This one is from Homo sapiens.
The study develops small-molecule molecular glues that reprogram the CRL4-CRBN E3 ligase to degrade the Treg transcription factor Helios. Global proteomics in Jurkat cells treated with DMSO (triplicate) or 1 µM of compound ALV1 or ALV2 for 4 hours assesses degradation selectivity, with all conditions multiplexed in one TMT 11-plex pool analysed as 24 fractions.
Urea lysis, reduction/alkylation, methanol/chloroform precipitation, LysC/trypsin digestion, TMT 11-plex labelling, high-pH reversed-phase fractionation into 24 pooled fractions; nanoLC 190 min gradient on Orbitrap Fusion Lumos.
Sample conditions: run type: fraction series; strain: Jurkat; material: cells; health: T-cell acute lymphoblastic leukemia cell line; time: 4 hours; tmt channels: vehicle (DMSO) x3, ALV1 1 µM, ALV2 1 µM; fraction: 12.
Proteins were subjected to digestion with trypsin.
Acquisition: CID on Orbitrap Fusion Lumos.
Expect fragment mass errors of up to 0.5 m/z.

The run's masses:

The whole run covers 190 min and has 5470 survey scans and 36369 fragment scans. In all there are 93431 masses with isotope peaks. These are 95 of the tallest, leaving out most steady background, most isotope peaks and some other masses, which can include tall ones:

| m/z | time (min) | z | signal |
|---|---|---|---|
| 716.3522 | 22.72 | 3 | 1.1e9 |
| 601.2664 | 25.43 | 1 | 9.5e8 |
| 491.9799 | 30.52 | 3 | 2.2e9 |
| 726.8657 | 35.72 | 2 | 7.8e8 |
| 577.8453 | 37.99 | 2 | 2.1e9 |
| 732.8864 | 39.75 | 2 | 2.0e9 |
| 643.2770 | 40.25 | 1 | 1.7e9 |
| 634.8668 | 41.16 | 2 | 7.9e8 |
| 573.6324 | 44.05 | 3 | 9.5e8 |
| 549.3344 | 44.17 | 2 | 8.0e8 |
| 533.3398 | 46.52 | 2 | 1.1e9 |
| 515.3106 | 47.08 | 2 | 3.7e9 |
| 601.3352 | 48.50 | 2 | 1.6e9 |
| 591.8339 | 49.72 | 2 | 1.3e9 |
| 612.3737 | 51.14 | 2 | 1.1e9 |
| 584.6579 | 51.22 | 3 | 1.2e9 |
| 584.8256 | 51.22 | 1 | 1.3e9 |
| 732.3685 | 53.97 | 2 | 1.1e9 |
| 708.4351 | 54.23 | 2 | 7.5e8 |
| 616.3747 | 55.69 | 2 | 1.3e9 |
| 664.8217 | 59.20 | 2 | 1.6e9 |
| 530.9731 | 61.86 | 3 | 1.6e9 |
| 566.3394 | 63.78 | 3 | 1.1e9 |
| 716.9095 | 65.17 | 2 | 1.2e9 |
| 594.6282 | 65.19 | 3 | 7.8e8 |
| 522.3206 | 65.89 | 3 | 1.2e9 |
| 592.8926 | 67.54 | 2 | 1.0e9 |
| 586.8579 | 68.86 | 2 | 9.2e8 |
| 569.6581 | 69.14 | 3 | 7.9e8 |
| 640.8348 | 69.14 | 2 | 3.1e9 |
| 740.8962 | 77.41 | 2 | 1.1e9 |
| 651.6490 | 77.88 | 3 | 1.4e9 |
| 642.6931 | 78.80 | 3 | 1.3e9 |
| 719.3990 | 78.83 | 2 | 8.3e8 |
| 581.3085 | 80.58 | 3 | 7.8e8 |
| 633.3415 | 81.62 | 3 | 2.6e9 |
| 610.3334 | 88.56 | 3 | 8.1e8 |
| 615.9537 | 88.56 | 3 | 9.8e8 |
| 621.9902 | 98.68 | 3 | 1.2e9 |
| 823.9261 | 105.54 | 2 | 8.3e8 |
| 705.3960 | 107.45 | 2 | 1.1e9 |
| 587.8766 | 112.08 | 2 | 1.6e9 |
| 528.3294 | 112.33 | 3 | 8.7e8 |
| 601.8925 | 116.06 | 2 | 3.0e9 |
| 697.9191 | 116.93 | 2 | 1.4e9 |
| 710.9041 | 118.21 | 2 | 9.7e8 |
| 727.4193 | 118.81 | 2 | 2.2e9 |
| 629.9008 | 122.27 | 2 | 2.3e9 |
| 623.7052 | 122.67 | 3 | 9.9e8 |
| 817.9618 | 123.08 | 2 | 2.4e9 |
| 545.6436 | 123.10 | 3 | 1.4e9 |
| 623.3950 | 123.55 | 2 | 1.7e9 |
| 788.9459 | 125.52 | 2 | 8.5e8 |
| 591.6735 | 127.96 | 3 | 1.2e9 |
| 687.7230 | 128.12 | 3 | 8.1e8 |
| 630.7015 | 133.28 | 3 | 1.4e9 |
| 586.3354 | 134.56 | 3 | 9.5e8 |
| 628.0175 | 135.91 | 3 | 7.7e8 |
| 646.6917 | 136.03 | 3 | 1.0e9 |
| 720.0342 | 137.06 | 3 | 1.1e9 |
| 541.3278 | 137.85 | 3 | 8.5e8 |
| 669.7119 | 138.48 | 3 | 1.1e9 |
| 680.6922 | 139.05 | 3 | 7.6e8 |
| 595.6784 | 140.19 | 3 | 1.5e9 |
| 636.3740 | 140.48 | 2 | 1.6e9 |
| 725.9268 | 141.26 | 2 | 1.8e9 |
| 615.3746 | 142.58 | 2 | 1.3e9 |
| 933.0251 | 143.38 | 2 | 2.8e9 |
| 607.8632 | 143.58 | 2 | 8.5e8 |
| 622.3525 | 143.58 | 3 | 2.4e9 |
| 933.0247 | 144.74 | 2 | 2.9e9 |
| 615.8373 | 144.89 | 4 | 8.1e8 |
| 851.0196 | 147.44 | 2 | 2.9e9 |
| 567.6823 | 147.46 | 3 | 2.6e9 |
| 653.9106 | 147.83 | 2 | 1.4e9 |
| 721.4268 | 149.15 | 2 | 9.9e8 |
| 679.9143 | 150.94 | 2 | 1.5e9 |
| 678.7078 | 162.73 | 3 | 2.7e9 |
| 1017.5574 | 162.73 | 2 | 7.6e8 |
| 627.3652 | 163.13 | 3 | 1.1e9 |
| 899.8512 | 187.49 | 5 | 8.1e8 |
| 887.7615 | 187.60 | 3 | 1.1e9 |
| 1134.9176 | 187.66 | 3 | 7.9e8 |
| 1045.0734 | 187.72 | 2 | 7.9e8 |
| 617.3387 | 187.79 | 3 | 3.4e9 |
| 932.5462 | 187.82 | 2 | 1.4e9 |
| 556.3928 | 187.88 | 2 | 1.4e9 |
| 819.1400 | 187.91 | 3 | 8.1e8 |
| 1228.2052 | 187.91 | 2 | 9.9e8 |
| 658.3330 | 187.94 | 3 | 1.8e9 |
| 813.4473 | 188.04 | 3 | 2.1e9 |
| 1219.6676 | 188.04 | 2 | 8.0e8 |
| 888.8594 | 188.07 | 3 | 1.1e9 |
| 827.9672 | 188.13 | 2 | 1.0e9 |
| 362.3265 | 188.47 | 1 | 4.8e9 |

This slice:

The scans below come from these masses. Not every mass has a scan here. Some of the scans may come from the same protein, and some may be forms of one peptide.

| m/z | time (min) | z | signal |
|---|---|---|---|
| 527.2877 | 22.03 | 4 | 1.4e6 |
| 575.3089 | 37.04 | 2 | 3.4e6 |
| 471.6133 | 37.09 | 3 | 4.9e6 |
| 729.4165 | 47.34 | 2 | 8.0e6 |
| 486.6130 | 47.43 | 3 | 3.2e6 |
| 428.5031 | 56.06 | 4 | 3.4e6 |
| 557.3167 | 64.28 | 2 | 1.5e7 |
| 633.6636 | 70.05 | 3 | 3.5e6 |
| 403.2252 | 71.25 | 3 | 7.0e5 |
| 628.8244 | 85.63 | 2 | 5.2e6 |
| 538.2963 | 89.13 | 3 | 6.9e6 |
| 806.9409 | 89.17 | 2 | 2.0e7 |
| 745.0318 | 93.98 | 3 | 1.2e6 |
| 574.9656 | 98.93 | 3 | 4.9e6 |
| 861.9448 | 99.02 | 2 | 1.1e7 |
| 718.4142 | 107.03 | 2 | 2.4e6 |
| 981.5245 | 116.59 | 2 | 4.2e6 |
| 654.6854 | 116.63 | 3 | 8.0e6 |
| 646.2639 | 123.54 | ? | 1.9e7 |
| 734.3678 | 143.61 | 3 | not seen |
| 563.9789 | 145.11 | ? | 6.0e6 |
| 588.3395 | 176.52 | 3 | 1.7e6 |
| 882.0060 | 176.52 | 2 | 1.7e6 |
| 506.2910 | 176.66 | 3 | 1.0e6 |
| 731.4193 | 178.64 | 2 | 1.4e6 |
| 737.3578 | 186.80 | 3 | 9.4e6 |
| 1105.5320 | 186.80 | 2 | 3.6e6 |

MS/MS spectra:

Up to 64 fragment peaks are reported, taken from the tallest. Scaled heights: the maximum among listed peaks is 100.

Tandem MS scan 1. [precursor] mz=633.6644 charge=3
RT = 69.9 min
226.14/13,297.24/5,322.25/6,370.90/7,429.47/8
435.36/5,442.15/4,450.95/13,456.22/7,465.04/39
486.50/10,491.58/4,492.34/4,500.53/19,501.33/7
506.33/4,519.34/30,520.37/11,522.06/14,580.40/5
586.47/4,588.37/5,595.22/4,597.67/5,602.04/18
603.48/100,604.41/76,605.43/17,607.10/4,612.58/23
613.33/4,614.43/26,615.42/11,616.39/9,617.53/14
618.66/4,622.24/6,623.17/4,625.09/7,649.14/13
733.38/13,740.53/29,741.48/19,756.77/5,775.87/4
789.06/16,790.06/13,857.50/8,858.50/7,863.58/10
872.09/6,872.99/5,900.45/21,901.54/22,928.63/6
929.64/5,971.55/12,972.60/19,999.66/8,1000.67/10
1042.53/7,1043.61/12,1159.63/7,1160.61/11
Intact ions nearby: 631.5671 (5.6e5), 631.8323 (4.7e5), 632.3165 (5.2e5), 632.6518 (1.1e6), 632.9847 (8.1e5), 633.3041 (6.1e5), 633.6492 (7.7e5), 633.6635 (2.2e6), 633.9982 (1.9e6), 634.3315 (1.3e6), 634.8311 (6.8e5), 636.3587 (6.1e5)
Peaks accounted for: y2 +FR at 322.25, y3 +I at 435.36, y4 +A at 506.33, y5 +P at 603.48, y6 +H at 740.53, y6^2+ at 370.90, y7 +C[Carbamidomethyl] at 900.45, y7^2+ at 450.95, y8 +A at 971.55, y8^2+ at 486.50, y9 +A at 1042.53, y9^2+ at 522.06, b3 +[TMT6plex]-DSS at 519.34, b6 +LPQ at 857.50, b7 +A at 928.63, b7^2+ at 465.04, b8 +A at 999.66, b8^2+ at 500.53, b9 +C[Carbamidomethyl] at 1159.63, b9^2+ at 580.40, b10^2+ +H at 649.14, b4-H2O at 614.43, b3 isotope at 520.37, b4-H2O isotope at 615.42
Proposed sequence: [TMT6plex]-DSSLPQAAC[Carbamidomethyl]HPAIFR
Posterior probability: 99%
From: Fanconi anemia group C protein (FANCC, Q00597)

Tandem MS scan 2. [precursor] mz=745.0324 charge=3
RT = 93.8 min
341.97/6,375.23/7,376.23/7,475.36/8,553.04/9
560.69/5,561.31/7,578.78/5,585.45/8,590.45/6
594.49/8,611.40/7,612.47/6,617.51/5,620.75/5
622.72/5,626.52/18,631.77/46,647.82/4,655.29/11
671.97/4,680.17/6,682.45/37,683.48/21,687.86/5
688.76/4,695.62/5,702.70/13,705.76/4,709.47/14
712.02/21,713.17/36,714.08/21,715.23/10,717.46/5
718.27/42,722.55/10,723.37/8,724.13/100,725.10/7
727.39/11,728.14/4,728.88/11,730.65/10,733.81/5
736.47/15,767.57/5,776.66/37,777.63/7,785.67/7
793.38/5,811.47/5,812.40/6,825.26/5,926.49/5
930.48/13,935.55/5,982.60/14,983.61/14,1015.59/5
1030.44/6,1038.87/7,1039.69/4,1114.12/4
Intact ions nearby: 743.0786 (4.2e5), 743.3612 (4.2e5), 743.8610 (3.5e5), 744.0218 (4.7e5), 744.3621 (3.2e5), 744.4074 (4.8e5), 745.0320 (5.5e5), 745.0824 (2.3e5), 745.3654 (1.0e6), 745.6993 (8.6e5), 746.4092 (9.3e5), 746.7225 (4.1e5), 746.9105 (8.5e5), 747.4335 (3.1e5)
Peaks accounted for: y3 +SLR at 375.23, y5 +PI at 585.45, y6 +P at 682.45, y9 +GNE at 982.60, b3 +[TMT6plex]-MIH at 611.40, b7^2+ at 553.04, b8^2+ +M[Oxidation] at 626.52, b9^2+ +G at 655.29, b10^2+ +N at 712.02, b11^2+ +E at 776.66, y12^2+ or b10-H2O^2+ at 702.70, y6 isotope at 683.48
Proposed sequence: [TMT6plex]-MIHMSM[Oxidation]QM[Oxidation]GNEPPISLR
Posterior probability: 70%
Alternatives: [TMT6plex]-MIHM[Oxidation]SM[Oxidation]QMGNEPPISLR (prob. 15%); [TMT6plex]-MIHM[Oxidation]SMQM[Oxidation]GNEPPISLR (prob. 10%)
Too few site-determining ions to place the modification firmly.
From: Nuclear pore complex protein Nup205 (NUP205, Q92621)

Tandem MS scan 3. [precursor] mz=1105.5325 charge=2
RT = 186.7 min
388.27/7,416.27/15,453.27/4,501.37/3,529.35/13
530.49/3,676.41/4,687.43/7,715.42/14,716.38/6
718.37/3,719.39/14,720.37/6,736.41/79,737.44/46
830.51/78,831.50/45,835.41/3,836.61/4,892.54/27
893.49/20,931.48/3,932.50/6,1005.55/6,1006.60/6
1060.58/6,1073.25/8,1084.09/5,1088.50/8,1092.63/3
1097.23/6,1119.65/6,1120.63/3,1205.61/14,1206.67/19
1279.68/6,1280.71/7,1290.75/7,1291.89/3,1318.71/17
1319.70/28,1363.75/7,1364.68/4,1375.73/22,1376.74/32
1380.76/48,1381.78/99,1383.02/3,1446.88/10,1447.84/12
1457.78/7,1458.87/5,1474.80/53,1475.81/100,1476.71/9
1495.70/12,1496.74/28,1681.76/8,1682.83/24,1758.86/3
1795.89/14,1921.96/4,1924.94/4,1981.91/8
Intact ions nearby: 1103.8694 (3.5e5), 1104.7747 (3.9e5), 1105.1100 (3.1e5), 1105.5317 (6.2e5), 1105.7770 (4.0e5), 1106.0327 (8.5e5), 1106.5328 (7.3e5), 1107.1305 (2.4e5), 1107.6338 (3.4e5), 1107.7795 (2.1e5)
Peaks accounted for: y3 +YDR at 453.27, y5 +PW at 736.41, y6 +V at 835.41, y7 +G at 892.54, y8 +I at 1005.55, y9 +N at 1119.65, y10 +C[Carbamidomethyl] at 1279.68, y11 +T at 1380.76, y12 +D at 1495.70, y13 +W at 1681.76, b2 +[TMT6plex]-GE at 416.27, b3 +L at 529.35, b4 +W at 715.42, b5 +D at 830.51, b6 +T at 931.48, b8 +C[Carbamidomethyl]N at 1205.61, b9 +I at 1318.71, b10 +G at 1375.73, b11 +V at 1474.80, y5-H2O at 718.37, y5-NH3 at 719.39, y11-NH3 at 1363.75, b11-NH3 at 1457.78, a2 at 388.27, a3 at 501.37, a4 at 687.43, a9 at 1290.75, a11 at 1446.88, b3 isotope at 530.49, b4 isotope at 716.38, y5-NH3 isotope at 720.37, y5 isotope at 737.44, b5 isotope at 831.50, y9 isotope at 1120.63, y11-NH3 isotope at 1364.68, b11-NH3 isotope at 1458.87
Proposed sequence: [TMT6plex]-GELWDTC[Carbamidomethyl]NIGVPWYDR
Posterior probability: 99%
From: Glycogen [starch] synthase, muscle (GYS1, P13807)

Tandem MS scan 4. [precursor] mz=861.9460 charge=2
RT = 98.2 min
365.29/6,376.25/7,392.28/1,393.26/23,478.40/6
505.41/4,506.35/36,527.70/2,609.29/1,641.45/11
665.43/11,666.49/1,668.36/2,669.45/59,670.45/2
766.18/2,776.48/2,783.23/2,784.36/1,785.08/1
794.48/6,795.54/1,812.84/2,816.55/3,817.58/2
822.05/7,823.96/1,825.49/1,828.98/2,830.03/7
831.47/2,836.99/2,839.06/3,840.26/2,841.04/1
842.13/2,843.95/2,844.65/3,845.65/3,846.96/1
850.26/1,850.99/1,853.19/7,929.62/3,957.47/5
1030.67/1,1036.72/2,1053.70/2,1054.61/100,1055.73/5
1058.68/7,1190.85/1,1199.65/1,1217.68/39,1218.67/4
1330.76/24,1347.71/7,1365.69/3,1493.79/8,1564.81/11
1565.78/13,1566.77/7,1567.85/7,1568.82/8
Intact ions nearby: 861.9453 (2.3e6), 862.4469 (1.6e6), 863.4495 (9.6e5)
Peaks accounted for: y1 +K[TMT6plex] at 376.25, y2 +E at 505.41, y3 +C[Carbamidomethyl] at 665.43, y4 +E at 794.48, y5 +Y at 957.47, y6 +P at 1054.61, y7 +Y at 1217.68, y8 +L at 1330.76, b1 +[TMT6plex]-Y at 393.26, b2 +L at 506.35, b3 +Y at 669.45, b5 +PY at 929.62, b6 +E at 1058.68, b7 +C[Carbamidomethyl] at 1218.67, b8 +E at 1347.71, y4-H2O at 776.48, a1 at 365.29, a2 at 478.40, a3 at 641.45, parent-H2O^2+ at 853.19, y3 isotope at 666.49, b3 isotope at 670.45, y4 isotope at 795.54, y6 isotope at 1055.73
Proposed sequence: [TMT6plex]-YLYPYEC[Carbamidomethyl]EK[TMT6plex]
Posterior probability: 99%
From: AT-rich interactive domain-containing protein 3A (ARID3A, Q99856)

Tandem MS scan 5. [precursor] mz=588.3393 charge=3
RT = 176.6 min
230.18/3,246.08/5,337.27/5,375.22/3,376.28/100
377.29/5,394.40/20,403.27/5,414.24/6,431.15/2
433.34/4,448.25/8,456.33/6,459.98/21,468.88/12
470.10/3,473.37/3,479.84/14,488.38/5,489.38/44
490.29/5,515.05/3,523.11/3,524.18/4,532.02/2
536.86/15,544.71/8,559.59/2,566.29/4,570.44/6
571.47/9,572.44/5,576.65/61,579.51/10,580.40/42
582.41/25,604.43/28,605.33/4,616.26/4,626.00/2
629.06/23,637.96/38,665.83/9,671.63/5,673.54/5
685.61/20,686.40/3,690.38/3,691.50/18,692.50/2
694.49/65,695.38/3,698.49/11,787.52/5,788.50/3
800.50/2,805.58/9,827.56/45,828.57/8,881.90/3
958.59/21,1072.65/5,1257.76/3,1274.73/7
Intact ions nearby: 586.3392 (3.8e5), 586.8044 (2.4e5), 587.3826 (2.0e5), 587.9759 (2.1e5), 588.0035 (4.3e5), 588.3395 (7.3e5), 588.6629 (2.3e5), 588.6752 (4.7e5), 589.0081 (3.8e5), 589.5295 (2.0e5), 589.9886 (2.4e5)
Peaks accounted for: y1 +K[TMT6plex] at 376.28, y2 +L at 489.38, y3 +D at 604.43, y4 +S at 691.50, y5 +N at 805.58, y5^2+ at 403.27, y6^2+ +M at 468.88, b2 +[TMT6plex]-LL at 456.33, b4 +EL at 698.49, b5 +E at 827.56, b5^2+ at 414.24, b6 +M at 958.59, b6^2+ at 479.84, b7 +N at 1072.65, b7^2+ at 536.86, b8^2+ +S at 580.40, b9 +D at 1274.73, b9^2+ at 637.96, b10^2+ +L at 694.49, y4-H2O at 673.54, y5-H2O at 787.52, y5-H2O^2+ at 394.40, y6-H2O^2+ at 459.98, b8-H2O^2+ at 571.47, b9-H2O^2+ at 629.06, b10-H2O^2+ at 685.61, parent-H2O^3+ at 582.41, y1 isotope at 377.29, y2 isotope at 490.29, y3 isotope at 605.33, y4 isotope at 692.50, b5 isotope at 828.57
Proposed sequence: [TMT6plex]-LLELEMNSDLK[TMT6plex]
Posterior probability: 99%
From: Small ribosomal subunit protein eS7 (RPS7, P62081)

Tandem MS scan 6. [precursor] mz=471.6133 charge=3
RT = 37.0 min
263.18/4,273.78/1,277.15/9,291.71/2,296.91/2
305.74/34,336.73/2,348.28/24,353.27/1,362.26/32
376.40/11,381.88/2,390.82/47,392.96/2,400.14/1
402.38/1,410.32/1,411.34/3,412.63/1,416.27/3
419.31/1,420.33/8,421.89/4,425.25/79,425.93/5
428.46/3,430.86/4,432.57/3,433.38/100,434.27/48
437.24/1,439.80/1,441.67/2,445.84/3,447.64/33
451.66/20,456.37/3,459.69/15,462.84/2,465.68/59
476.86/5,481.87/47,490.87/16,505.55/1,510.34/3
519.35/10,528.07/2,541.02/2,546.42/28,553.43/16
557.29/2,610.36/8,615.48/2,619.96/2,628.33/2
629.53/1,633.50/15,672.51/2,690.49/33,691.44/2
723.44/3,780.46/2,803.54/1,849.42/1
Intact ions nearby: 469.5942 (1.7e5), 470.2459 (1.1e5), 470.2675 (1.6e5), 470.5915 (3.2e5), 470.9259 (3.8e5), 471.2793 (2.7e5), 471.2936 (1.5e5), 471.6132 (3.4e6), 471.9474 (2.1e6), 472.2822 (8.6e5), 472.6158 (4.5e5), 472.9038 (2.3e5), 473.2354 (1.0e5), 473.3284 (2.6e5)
Peaks accounted for: y1 +K[TMT6plex] at 376.40, y2 +G at 433.38, y3 +L at 546.42, y4 +S at 633.50, y5 +G at 690.49, y7^2+ +GL at 430.86, b2 +[TMT6plex]-EG at 416.27, b3 +H at 553.43, b3^2+ at 277.15, b4 +G at 610.36, b4^2+ at 305.74, b5 +L at 723.44, b5^2+ at 362.26, b6^2+ +G at 390.82, y4-H2O at 615.48, y5-H2O at 672.51, b7-H2O^2+ at 425.25, b8-H2O^2+ at 481.87, b9-H2O^2+ at 510.34, parent-H2O^3+ at 465.68, y5 isotope at 691.44
Proposed sequence: [TMT6plex]-EGHGLGSLGK[TMT6plex]
Posterior probability: 99%
From: SURP and G-patch domain-containing protein 2 (SUGP2, Q8IX01)

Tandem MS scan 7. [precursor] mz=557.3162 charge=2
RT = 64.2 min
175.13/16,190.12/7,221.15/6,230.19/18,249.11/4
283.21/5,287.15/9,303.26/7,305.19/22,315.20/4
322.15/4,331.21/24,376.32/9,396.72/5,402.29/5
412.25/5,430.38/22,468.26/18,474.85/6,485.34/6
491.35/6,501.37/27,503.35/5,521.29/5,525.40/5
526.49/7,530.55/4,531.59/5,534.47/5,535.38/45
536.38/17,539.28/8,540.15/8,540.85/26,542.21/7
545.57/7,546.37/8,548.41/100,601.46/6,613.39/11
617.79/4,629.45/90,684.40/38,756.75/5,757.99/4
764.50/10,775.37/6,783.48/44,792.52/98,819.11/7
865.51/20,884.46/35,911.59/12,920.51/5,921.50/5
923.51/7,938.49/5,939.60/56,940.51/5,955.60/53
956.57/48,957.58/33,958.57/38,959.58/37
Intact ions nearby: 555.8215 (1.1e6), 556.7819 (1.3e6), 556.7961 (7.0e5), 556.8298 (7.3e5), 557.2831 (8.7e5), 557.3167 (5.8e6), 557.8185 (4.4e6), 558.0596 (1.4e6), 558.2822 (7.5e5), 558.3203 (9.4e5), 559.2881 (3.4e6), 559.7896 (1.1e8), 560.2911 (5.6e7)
Peaks accounted for: y1 +R at 175.13, y2 +F at 322.15, y3 +Y at 485.34, y4 +Q at 613.39, y5 +A at 684.40, y6 +V at 783.48, b1 +[TMT6plex]-T at 331.21, b2 +V at 430.38, b3 +A at 501.37, b4 +Q at 629.45, b5 +Y at 792.52, b6 +F at 939.60, y2-NH3 at 305.19, y3-NH3 at 468.26, b2-H2O at 412.25, a1 at 303.26, a2 at 402.29, a4 at 601.46, a5 at 764.50, a6 at 911.59, parent-H2O^2+ at 548.41, b6 isotope at 940.51
Proposed sequence: [TMT6plex]-TVAQYFR
Posterior probability: 99%
From: Protein argonaute-3 (AGO3, Q9H9G7)

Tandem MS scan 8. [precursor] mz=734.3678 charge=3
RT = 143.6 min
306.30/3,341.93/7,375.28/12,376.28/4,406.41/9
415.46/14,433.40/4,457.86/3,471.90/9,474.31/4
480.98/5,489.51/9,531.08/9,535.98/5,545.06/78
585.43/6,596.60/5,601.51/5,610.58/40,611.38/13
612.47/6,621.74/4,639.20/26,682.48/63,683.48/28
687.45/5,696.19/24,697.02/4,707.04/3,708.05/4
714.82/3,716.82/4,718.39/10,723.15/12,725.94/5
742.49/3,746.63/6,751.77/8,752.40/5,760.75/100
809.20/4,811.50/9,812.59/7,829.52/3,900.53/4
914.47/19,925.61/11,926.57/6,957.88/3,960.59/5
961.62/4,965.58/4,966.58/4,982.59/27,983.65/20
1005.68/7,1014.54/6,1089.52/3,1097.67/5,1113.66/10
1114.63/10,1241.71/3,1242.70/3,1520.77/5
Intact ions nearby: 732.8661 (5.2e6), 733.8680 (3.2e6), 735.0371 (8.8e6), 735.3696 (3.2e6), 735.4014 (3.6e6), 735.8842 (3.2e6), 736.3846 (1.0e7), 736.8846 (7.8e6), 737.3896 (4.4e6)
Peaks accounted for: y3 +SLR at 375.28, y5 +PI at 585.43, y6 +P at 682.48, y6^2+ at 341.93, y7 +E at 811.50, y8 +N at 925.61, y9 +G at 982.59, y10 +M at 1113.66, y11 +Q at 1241.71, b2 +[TMT6plex]-MI at 474.31, b3^2+ +H at 306.30, b4 +M at 742.49, b5 +S at 829.52, b5^2+ at 415.46, b6 +M at 960.59, b6^2+ at 480.98, b7^2+ +Q at 545.06, b8^2+ +M at 610.58, b9^2+ +G at 639.20, b10^2+ +N at 696.19, b11^2+ +E at 760.75, y9-NH3 at 965.58, b6-H2O^2+ at 471.90, y7^2+ or b5-H2O^2+ at 406.41, y3 isotope at 376.28, y6 isotope at 683.48, y8 isotope at 926.57, b6 isotope at 961.62, y9 isotope at 983.65
Proposed sequence: [TMT6plex]-MIHMSMQMGNEPPISLR
Posterior probability: 99%
From: Nuclear pore complex protein Nup205 (NUP205, Q92621)

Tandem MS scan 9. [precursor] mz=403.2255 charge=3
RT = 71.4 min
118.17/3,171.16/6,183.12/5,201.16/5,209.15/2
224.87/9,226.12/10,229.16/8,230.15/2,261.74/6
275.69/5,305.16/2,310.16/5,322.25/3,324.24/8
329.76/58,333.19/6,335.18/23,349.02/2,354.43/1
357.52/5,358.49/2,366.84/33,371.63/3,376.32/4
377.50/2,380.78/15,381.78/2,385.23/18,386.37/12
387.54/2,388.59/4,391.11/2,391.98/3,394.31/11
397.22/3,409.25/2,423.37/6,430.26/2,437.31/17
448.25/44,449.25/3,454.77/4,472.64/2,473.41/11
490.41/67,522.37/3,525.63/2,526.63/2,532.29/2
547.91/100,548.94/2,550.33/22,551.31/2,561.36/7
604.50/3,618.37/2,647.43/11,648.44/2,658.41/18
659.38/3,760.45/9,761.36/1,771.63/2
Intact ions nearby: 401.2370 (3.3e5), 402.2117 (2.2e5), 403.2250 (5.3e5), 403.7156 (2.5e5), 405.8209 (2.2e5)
Peaks accounted for: y2 +C[Carbamidomethyl]R at 335.18, y3 +L at 448.25, y3^2+ at 224.87, y4 +L at 561.36, y5 +P at 658.41, y5^2+ at 329.76, y6 +L at 771.63, y7^2+ +H at 454.77, y8^2+ +A at 490.41, y9^2+ +D at 547.91, b2 +LD at 229.16, b5 +AHL at 550.33, b5^2+ at 275.69, b6 +P at 647.43, b6^2+ at 324.24, b7 +L at 760.45, b7^2+ at 380.78, y3-H2O at 430.26, a2 at 201.16, a4 at 409.25, b4 or b8^2+ at 437.31, y3 isotope at 449.25, b5 isotope at 551.31, b6 isotope at 648.44, y5 isotope at 659.38, b7 isotope at 761.36
Proposed sequence: LDAHLPLLC[Carbamidomethyl]R
Posterior probability: 99%
From: BLOC-2 complex member HPS6 (HPS6, Q86YV9)

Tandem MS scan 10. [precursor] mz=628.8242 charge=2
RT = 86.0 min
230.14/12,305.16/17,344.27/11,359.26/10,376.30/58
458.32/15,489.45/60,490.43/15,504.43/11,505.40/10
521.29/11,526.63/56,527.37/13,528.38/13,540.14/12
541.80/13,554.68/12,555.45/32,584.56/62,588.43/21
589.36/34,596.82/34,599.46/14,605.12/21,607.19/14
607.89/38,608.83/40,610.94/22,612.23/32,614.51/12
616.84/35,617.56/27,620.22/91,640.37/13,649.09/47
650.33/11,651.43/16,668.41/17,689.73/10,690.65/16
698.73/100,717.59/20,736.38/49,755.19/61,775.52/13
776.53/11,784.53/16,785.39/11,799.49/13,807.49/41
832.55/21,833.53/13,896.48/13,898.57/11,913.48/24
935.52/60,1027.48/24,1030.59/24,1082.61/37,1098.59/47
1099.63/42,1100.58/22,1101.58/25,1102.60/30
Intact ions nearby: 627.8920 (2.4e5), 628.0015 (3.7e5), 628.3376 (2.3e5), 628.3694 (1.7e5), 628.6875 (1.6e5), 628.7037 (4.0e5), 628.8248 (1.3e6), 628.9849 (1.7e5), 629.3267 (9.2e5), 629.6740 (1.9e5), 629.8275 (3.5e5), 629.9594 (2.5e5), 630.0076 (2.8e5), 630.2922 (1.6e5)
Peaks accounted for: y4 at 521.29, y5 +F at 668.41, y6 +M at 799.49, y7 +N at 913.48, b1 +[TMT6plex]-N at 344.27, b2 +N at 458.32, b3 +M at 589.36, b4 +F at 736.38, b5 +A at 807.49, b6 +Q at 935.52, b7 +F at 1082.61, y2-NH3 at 305.16, y7-NH3 at 896.48, parent-H2O^2+ at 620.22
Proposed sequence: [TMT6plex]-NNMFAQFR
Posterior probability: 99%
From: Exocyst complex component 6B (EXOC6B, Q9Y2D4)

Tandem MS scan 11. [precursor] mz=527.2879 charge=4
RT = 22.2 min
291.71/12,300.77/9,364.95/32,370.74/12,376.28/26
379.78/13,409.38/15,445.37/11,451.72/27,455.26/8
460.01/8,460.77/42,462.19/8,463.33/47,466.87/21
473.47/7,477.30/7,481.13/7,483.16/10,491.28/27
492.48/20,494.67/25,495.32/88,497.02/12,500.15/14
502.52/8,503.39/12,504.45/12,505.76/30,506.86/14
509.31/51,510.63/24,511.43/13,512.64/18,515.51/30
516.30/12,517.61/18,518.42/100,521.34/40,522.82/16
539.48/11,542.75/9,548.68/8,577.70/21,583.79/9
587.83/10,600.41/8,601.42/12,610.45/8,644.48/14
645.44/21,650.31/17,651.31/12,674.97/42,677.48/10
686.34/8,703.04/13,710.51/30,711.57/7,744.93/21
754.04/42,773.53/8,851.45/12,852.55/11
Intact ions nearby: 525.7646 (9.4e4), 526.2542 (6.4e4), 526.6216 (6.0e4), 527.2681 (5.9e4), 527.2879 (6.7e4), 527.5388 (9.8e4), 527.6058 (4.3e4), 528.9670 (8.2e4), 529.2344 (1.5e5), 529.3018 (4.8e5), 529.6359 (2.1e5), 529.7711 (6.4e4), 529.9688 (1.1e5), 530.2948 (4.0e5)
Peaks accounted for: y1 +K[TMT6plex] at 376.28, y2 +S at 463.33, y3 +H at 600.41, y9^2+ at 587.83, y10^2+ +D at 645.44, y11^2+ +D at 703.04, b3^2+ +[TMT6plex]-K[TMT6plex]DD at 409.38, b4^2+ +D at 466.87, b7^2+ +SLS at 610.45, b8^2+ +E at 674.97, b9^2+ +A at 710.51, b10^2+ +S at 754.04
Proposed sequence: [TMT6plex]-K[TMT6plex]DDDSLSEASHSK[TMT6plex]
Posterior probability: 99%
From: Zinc finger protein 740 (ZNF740, Q8NDX6)

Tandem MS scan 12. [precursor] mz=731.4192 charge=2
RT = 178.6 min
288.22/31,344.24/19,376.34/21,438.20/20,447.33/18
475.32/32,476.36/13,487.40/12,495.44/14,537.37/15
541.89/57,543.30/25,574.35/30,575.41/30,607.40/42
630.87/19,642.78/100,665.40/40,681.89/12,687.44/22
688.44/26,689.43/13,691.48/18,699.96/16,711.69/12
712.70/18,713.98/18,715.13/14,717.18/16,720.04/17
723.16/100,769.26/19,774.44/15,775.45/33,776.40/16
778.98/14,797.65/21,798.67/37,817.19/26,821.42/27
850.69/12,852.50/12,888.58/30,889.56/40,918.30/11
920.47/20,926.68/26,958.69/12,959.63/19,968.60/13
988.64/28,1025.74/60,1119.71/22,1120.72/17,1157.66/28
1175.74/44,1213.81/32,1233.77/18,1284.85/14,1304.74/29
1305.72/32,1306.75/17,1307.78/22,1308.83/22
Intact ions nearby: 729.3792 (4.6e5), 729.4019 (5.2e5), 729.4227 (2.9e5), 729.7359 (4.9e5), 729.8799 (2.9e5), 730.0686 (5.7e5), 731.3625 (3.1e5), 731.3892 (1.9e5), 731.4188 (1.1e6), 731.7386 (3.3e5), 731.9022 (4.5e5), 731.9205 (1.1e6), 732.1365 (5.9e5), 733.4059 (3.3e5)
Peaks accounted for: y2 +LR at 288.22, y6 at 688.44, y7 +S at 775.45, y8 +L at 888.58, b1 +[TMT6plex]-N at 344.24, b2 +M at 475.32, b3 +V at 574.35, b4 +L at 687.44, b5 +S at 774.44, b7 +LA at 958.69, b9-NH3 at 1157.66, a2 at 447.33, b2 isotope at 476.36, y6 isotope at 689.43, y7 isotope at 776.40
Proposed sequence: [TMT6plex]-NMVLSLASELR
Posterior probability: 99%
From: Fanconi anemia group C protein (FANCC, Q00597)

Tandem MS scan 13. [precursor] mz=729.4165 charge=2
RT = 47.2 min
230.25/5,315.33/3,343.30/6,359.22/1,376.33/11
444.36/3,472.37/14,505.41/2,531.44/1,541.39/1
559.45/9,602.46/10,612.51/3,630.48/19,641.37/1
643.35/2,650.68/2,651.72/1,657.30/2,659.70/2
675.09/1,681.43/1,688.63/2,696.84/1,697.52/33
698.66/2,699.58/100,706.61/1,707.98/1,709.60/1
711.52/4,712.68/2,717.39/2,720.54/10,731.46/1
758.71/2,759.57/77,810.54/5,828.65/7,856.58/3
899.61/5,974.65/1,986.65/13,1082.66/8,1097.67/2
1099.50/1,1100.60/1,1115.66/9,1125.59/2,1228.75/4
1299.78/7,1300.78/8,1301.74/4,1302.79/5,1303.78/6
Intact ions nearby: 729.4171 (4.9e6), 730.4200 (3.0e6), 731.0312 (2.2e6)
Peaks accounted for: y1 +K[TMT6plex] at 376.33, y2 +E at 505.41, y3 +P at 602.46, y4 +P at 699.58, y6 +AE at 899.61, y7 +S at 986.65, y8 +E at 1115.66, b1 +[TMT6plex]-L at 343.30, b2 +E at 472.37, b3 +S at 559.45, b4 +A at 630.48, b5 +E at 759.57, b6 +P at 856.58, b8 +PE at 1082.66, y5-H2O at 810.54, b4-H2O at 612.51, a1 at 315.33, a2 at 444.36, parent-H2O^2+ at 720.54
Proposed sequence: [TMT6plex]-LESAEPPEK[TMT6plex]
Posterior probability: 99%
From: AT-rich interactive domain-containing protein 3A (ARID3A, Q99856)

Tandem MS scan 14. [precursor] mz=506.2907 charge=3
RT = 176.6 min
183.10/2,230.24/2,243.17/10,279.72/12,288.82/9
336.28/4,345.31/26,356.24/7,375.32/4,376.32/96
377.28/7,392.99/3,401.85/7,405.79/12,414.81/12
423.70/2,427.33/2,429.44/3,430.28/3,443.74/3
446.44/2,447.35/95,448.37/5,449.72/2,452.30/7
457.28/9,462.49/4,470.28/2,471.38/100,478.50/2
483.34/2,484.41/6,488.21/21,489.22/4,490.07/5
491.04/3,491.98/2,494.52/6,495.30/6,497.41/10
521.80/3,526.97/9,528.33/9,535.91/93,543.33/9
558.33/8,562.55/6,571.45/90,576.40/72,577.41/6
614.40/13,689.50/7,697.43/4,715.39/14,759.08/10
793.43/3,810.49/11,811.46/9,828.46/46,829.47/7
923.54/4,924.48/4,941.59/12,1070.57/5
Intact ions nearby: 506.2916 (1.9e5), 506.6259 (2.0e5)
Peaks accounted for: y1 +K[TMT6plex] at 376.32, y2 +A at 447.35, y3 +E at 576.40, y3^2+ at 288.82, y4 +L at 689.50, y4^2+ at 345.31, y5^2+ +I at 401.85, y6^2+ +T at 452.30, y7^2+ +A at 488.21, b4 at 543.33, b5 +A at 614.40, b6 +T at 715.39, b7 +I at 828.46, b7^2+ at 414.81, b8 +L at 941.59, b8^2+ at 471.38, b9 +E at 1070.57, b9^2+ at 535.91, b10^2+ +A at 571.45, y2-H2O at 429.44, y3-H2O at 558.33, b7-H2O at 810.49, b7-H2O^2+ at 405.79, b8-H2O at 923.54, b9-H2O^2+ at 526.97, y1 isotope at 377.28, y2 isotope at 448.37, y3 isotope at 577.41, b7 isotope at 829.47
Proposed sequence: WENIATILEAK[TMT6plex]
Posterior probability: 99%
From: Chromosome-associated kinesin KIF4A (KIF4A, O95239) (or a close relative)

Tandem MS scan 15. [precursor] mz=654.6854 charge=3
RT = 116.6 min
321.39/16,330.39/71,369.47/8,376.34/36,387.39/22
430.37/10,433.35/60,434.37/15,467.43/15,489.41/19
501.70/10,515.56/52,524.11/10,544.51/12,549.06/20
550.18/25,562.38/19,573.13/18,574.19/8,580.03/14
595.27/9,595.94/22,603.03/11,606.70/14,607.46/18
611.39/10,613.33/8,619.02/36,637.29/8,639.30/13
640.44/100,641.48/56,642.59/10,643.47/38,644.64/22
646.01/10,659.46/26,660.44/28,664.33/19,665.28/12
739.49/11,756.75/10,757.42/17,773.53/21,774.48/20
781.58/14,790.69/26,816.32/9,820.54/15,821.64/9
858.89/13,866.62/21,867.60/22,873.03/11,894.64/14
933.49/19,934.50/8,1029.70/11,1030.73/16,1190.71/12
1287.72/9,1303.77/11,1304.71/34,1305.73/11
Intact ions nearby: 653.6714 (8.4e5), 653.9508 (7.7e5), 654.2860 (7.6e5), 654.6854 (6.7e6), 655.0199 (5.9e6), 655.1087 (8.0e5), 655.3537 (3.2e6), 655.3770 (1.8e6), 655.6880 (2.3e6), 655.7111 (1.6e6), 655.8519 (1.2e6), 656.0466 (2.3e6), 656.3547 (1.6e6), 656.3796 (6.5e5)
Peaks accounted for: y1 +K[TMT6plex] at 376.34, y2 +G at 433.35, y3 +E at 562.38, y4 +P at 659.46, y4^2+ at 330.39, y5 +N at 773.53, y5^2+ at 387.39, y6 +C[Carbamidomethyl] at 933.49, y6^2+ at 467.43, y7^2+ +Y at 549.06, y8^2+ +E at 613.33, b2 +[TMT6plex]-SL at 430.37, b4 +PL at 640.44, b6 +PE at 866.62, b7 +Y at 1029.70, b7^2+ at 515.56, b8^2+ +C[Carbamidomethyl] at 595.27, b9 +N at 1303.77, b9-H2O^2+ at 643.47, y2 isotope at 434.37, b4 isotope at 641.48, y6 isotope at 934.50
Proposed sequence: [TMT6plex]-SLPLPEYC[Carbamidomethyl]NPEGK[TMT6plex]
Posterior probability: 99%
From: Probable JmjC domain-containing histone demethylation protein 2C (JMJD1C, Q15652)

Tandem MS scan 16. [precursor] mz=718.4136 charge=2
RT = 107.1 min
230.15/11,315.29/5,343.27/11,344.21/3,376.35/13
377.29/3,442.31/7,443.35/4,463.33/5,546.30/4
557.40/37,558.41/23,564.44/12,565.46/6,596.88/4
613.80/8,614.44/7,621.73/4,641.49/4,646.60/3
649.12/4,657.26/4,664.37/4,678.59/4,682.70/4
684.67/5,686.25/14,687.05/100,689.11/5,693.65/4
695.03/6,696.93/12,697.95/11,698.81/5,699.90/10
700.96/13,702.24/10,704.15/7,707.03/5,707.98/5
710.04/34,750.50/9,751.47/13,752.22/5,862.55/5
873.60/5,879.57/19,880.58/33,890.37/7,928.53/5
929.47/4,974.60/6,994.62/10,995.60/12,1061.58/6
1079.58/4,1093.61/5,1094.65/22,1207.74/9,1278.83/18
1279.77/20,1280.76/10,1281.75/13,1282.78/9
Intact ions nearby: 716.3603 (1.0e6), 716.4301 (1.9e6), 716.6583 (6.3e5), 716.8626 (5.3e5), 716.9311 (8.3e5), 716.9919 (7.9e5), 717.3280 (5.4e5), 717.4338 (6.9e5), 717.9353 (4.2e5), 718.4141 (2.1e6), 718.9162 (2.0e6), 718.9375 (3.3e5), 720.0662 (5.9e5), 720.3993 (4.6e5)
Peaks accounted for: y1 +K[TMT6plex] at 376.35, y2 +S at 463.33, y3 +T at 564.44, y4 +W at 750.50, y5 +E at 879.57, y6 +D at 994.62, y7 +V at 1093.61, b1 +[TMT6plex]-L at 343.27, b2 +V at 442.31, b3 +D at 557.40, y5-NH3 at 862.55, a1 at 315.29, y1 isotope at 377.29, y3 isotope at 565.46
Proposed sequence: [TMT6plex]-LVDEWTSK[TMT6plex]
Posterior probability: 99%
From: Serine/threonine-protein kinase WNK2 (WNK2, Q9Y3S1)

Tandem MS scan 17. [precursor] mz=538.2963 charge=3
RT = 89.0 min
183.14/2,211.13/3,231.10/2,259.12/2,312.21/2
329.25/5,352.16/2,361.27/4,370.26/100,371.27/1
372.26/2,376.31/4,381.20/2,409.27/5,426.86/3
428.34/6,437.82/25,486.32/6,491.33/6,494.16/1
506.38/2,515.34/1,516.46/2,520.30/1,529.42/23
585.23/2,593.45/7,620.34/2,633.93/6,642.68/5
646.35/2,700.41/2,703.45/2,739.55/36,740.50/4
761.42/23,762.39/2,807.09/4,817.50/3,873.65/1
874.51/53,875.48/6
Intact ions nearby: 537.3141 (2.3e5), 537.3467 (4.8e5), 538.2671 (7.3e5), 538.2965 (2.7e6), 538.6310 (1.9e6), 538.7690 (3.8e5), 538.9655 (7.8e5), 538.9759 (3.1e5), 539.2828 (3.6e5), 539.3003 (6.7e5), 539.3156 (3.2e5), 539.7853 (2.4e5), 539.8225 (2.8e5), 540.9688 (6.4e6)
Peaks accounted for: y3 +PGR at 329.25, y4 +V at 428.34, y5 +T at 529.42, y7 +PI at 739.55, y7^2+ at 370.26, y8^2+ +I at 426.86, b5 at 761.42, b6 +I at 874.51, b6^2+ at 437.82, b7^2+ +P at 486.32, b9^2+ +IT at 593.45, y3-NH3 at 312.21, y7-H2O^2+ at 361.27, b10-H2O^2+ at 633.93, y7 isotope at 740.50, b5 isotope at 762.39, b6 isotope at 875.48
Proposed sequence: [TMT6plex]-EEDSAIPITVPGR
Posterior probability: 99%
From: AT-rich interactive domain-containing protein 3A (ARID3A, Q99856)

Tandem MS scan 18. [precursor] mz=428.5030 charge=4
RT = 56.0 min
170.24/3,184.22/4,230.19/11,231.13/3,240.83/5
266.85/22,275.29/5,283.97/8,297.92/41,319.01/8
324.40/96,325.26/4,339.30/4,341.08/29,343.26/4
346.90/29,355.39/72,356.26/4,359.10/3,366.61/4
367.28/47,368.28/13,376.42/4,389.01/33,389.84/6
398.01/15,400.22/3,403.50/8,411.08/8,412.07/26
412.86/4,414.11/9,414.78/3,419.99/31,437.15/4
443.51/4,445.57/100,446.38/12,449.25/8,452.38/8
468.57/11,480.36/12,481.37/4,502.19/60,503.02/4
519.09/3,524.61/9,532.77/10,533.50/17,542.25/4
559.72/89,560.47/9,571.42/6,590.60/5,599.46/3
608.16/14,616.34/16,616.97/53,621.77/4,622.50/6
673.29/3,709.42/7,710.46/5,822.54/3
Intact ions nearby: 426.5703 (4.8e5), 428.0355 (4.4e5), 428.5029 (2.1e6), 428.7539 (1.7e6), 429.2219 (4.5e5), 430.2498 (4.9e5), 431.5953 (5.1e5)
Peaks accounted for: y1 +K[TMT6plex] at 376.42, y2^2+ +R at 266.85, y3^2+ +D at 324.40, y4^2+ +E at 389.01, y5^2+ +L at 445.57, y6^2+ +L at 502.19, y7^2+ +D at 559.72, y8^2+ +N at 616.34, y9^3+ +L at 449.25, b1 +[TMT6plex]-H at 367.28, b2 +L at 480.36, b3^2+ +N at 297.92, b4 +D at 709.42, b4^2+ at 355.39, b5 +L at 822.54, b5^2+ at 412.07, b6^2+ +L at 468.57, b7^2+ +E at 532.77, b8^2+ +D at 590.60, a1 at 339.30, a2 at 452.38, b1 isotope at 368.28, b2 isotope at 481.37
Proposed sequence: [TMT6plex]-HLNDLLEDRK[TMT6plex]
Posterior probability: 99%
From: Chromosome-associated kinesin KIF4A (KIF4A, O95239) (or a close relative)

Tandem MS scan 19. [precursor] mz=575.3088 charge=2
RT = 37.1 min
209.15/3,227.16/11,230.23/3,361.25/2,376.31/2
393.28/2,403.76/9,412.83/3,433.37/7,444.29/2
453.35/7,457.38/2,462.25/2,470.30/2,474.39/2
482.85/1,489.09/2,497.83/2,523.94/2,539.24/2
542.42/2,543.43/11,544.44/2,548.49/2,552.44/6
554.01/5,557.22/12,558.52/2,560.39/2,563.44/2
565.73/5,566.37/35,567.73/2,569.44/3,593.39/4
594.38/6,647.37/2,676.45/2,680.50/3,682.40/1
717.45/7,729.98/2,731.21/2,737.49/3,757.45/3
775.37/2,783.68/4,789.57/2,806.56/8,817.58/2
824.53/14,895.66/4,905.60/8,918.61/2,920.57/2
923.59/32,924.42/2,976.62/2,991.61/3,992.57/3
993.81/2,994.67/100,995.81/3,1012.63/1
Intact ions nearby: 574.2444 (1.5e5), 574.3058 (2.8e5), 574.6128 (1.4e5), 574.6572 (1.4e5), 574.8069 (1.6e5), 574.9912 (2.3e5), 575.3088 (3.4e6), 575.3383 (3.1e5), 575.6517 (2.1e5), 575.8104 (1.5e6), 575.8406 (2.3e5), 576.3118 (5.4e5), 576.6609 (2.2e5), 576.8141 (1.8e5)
Peaks accounted for: y2 +AH at 227.16, y5 +GSV at 470.30, y6 +S at 557.22, y8 +SL at 757.45, b3 +[TMT6plex]-YSL at 593.39, b4 +S at 680.50, b5 +G at 737.49, b6 +S at 824.53, b7 +V at 923.59, b8 +A at 994.67, y2-H2O at 209.15, b6-H2O at 806.56, b7-H2O at 905.60, b8-H2O at 976.62, a7 at 895.66, parent-H2O^2+ at 566.37, b7 isotope at 924.42, b8 isotope at 995.81
Proposed sequence: [TMT6plex]-YSLSGSVAH
Posterior probability: 99%
From: SURP and G-patch domain-containing protein 2 (SUGP2, Q8IX01)

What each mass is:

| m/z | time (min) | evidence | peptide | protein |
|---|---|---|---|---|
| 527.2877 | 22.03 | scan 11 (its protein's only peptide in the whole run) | [TMT6plex]-K[TMT6plex]DDDSLSEASHSK[TMT6plex] | ZNF740 (rests on one peptide) |
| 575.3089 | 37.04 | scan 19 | [TMT6plex]-YSLSGSVAH | SUGP2 |
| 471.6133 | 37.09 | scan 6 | [TMT6plex]-EGHGLGSLGK[TMT6plex] | SUGP2 |
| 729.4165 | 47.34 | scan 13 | [TMT6plex]-LESAEPPEK[TMT6plex] | ARID3A |
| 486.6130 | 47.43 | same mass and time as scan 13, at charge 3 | [TMT6plex]-LESAEPPEK[TMT6plex] | ARID3A |
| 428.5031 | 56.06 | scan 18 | [TMT6plex]-HLNDLLEDRK[TMT6plex] | KIF4A (or a close relative) |
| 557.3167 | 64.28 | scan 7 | [TMT6plex]-TVAQYFR | AGO3 |
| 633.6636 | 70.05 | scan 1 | [TMT6plex]-DSSLPQAAC[Carbamidomethyl]HPAIFR | FANCC |
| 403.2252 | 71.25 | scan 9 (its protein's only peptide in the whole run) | LDAHLPLLC[Carbamidomethyl]R | HPS6 (rests on one peptide) |
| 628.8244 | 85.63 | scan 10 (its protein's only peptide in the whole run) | [TMT6plex]-NNMFAQFR | EXOC6B (rests on one peptide) |
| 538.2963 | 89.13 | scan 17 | [TMT6plex]-EEDSAIPITVPGR | ARID3A |
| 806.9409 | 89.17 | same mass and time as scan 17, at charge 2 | [TMT6plex]-EEDSAIPITVPGR | ARID3A |
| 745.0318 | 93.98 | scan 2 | [TMT6plex]-MIHMSM[Oxidation]QM[Oxidation]GNEPPISLR (site uncertain) | NUP205 |
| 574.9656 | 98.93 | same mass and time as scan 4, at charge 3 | [TMT6plex]-YLYPYEC[Carbamidomethyl]EK[TMT6plex] | ARID3A |
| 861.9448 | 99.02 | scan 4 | [TMT6plex]-YLYPYEC[Carbamidomethyl]EK[TMT6plex] | ARID3A |
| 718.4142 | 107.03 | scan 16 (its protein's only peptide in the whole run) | [TMT6plex]-LVDEWTSK[TMT6plex] | WNK2 (rests on one peptide) |
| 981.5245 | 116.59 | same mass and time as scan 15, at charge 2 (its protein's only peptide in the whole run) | [TMT6plex]-SLPLPEYC[Carbamidomethyl]NPEGK[TMT6plex] | JMJD1C (rests on one peptide) |
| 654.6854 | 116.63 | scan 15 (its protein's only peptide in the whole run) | [TMT6plex]-SLPLPEYC[Carbamidomethyl]NPEGK[TMT6plex] | JMJD1C (rests on one peptide) |
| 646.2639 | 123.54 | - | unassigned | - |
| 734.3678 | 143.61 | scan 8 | [TMT6plex]-MIHMSMQMGNEPPISLR | NUP205 |
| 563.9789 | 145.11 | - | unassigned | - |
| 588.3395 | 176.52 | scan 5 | [TMT6plex]-LLELEMNSDLK[TMT6plex] | RPS7 |
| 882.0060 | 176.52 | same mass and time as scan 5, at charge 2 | [TMT6plex]-LLELEMNSDLK[TMT6plex] | RPS7 |
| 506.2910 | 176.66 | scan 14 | WENIATILEAK[TMT6plex] | KIF4A (or a close relative) |
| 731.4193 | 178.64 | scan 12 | [TMT6plex]-NMVLSLASELR | FANCC |
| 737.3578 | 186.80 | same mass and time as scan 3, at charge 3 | [TMT6plex]-GELWDTC[Carbamidomethyl]NIGVPWYDR | GYS1 |
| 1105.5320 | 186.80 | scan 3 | [TMT6plex]-GELWDTC[Carbamidomethyl]NIGVPWYDR | GYS1 |

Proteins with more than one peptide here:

- Scans 1 and 12: 2 peptides of Fanconi anemia group C protein (FANCC, Q00597). These scans cover residues 152-162 and 278-292 of its 558 residues.
- Scans 4, 13 and 17: 3 peptides of AT-rich interactive domain-containing protein 3A (ARID3A, Q99856). These scans cover residues 321-329, 400-412 and 453-461 of its 593 residues.
- Scans 6 and 19: 2 peptides of SURP and G-patch domain-containing protein 2 (SUGP2, Q8IX01). These scans cover residues 63-71 and 1026-1035 of its 1082 residues.
- Scans 14 and 18: 2 peptides of Chromosome-associated kinesin KIF4A (KIF4A, O95239). These scans cover residues 763-772 and 854-864 of its 1232 residues. Each could also come from a close relative.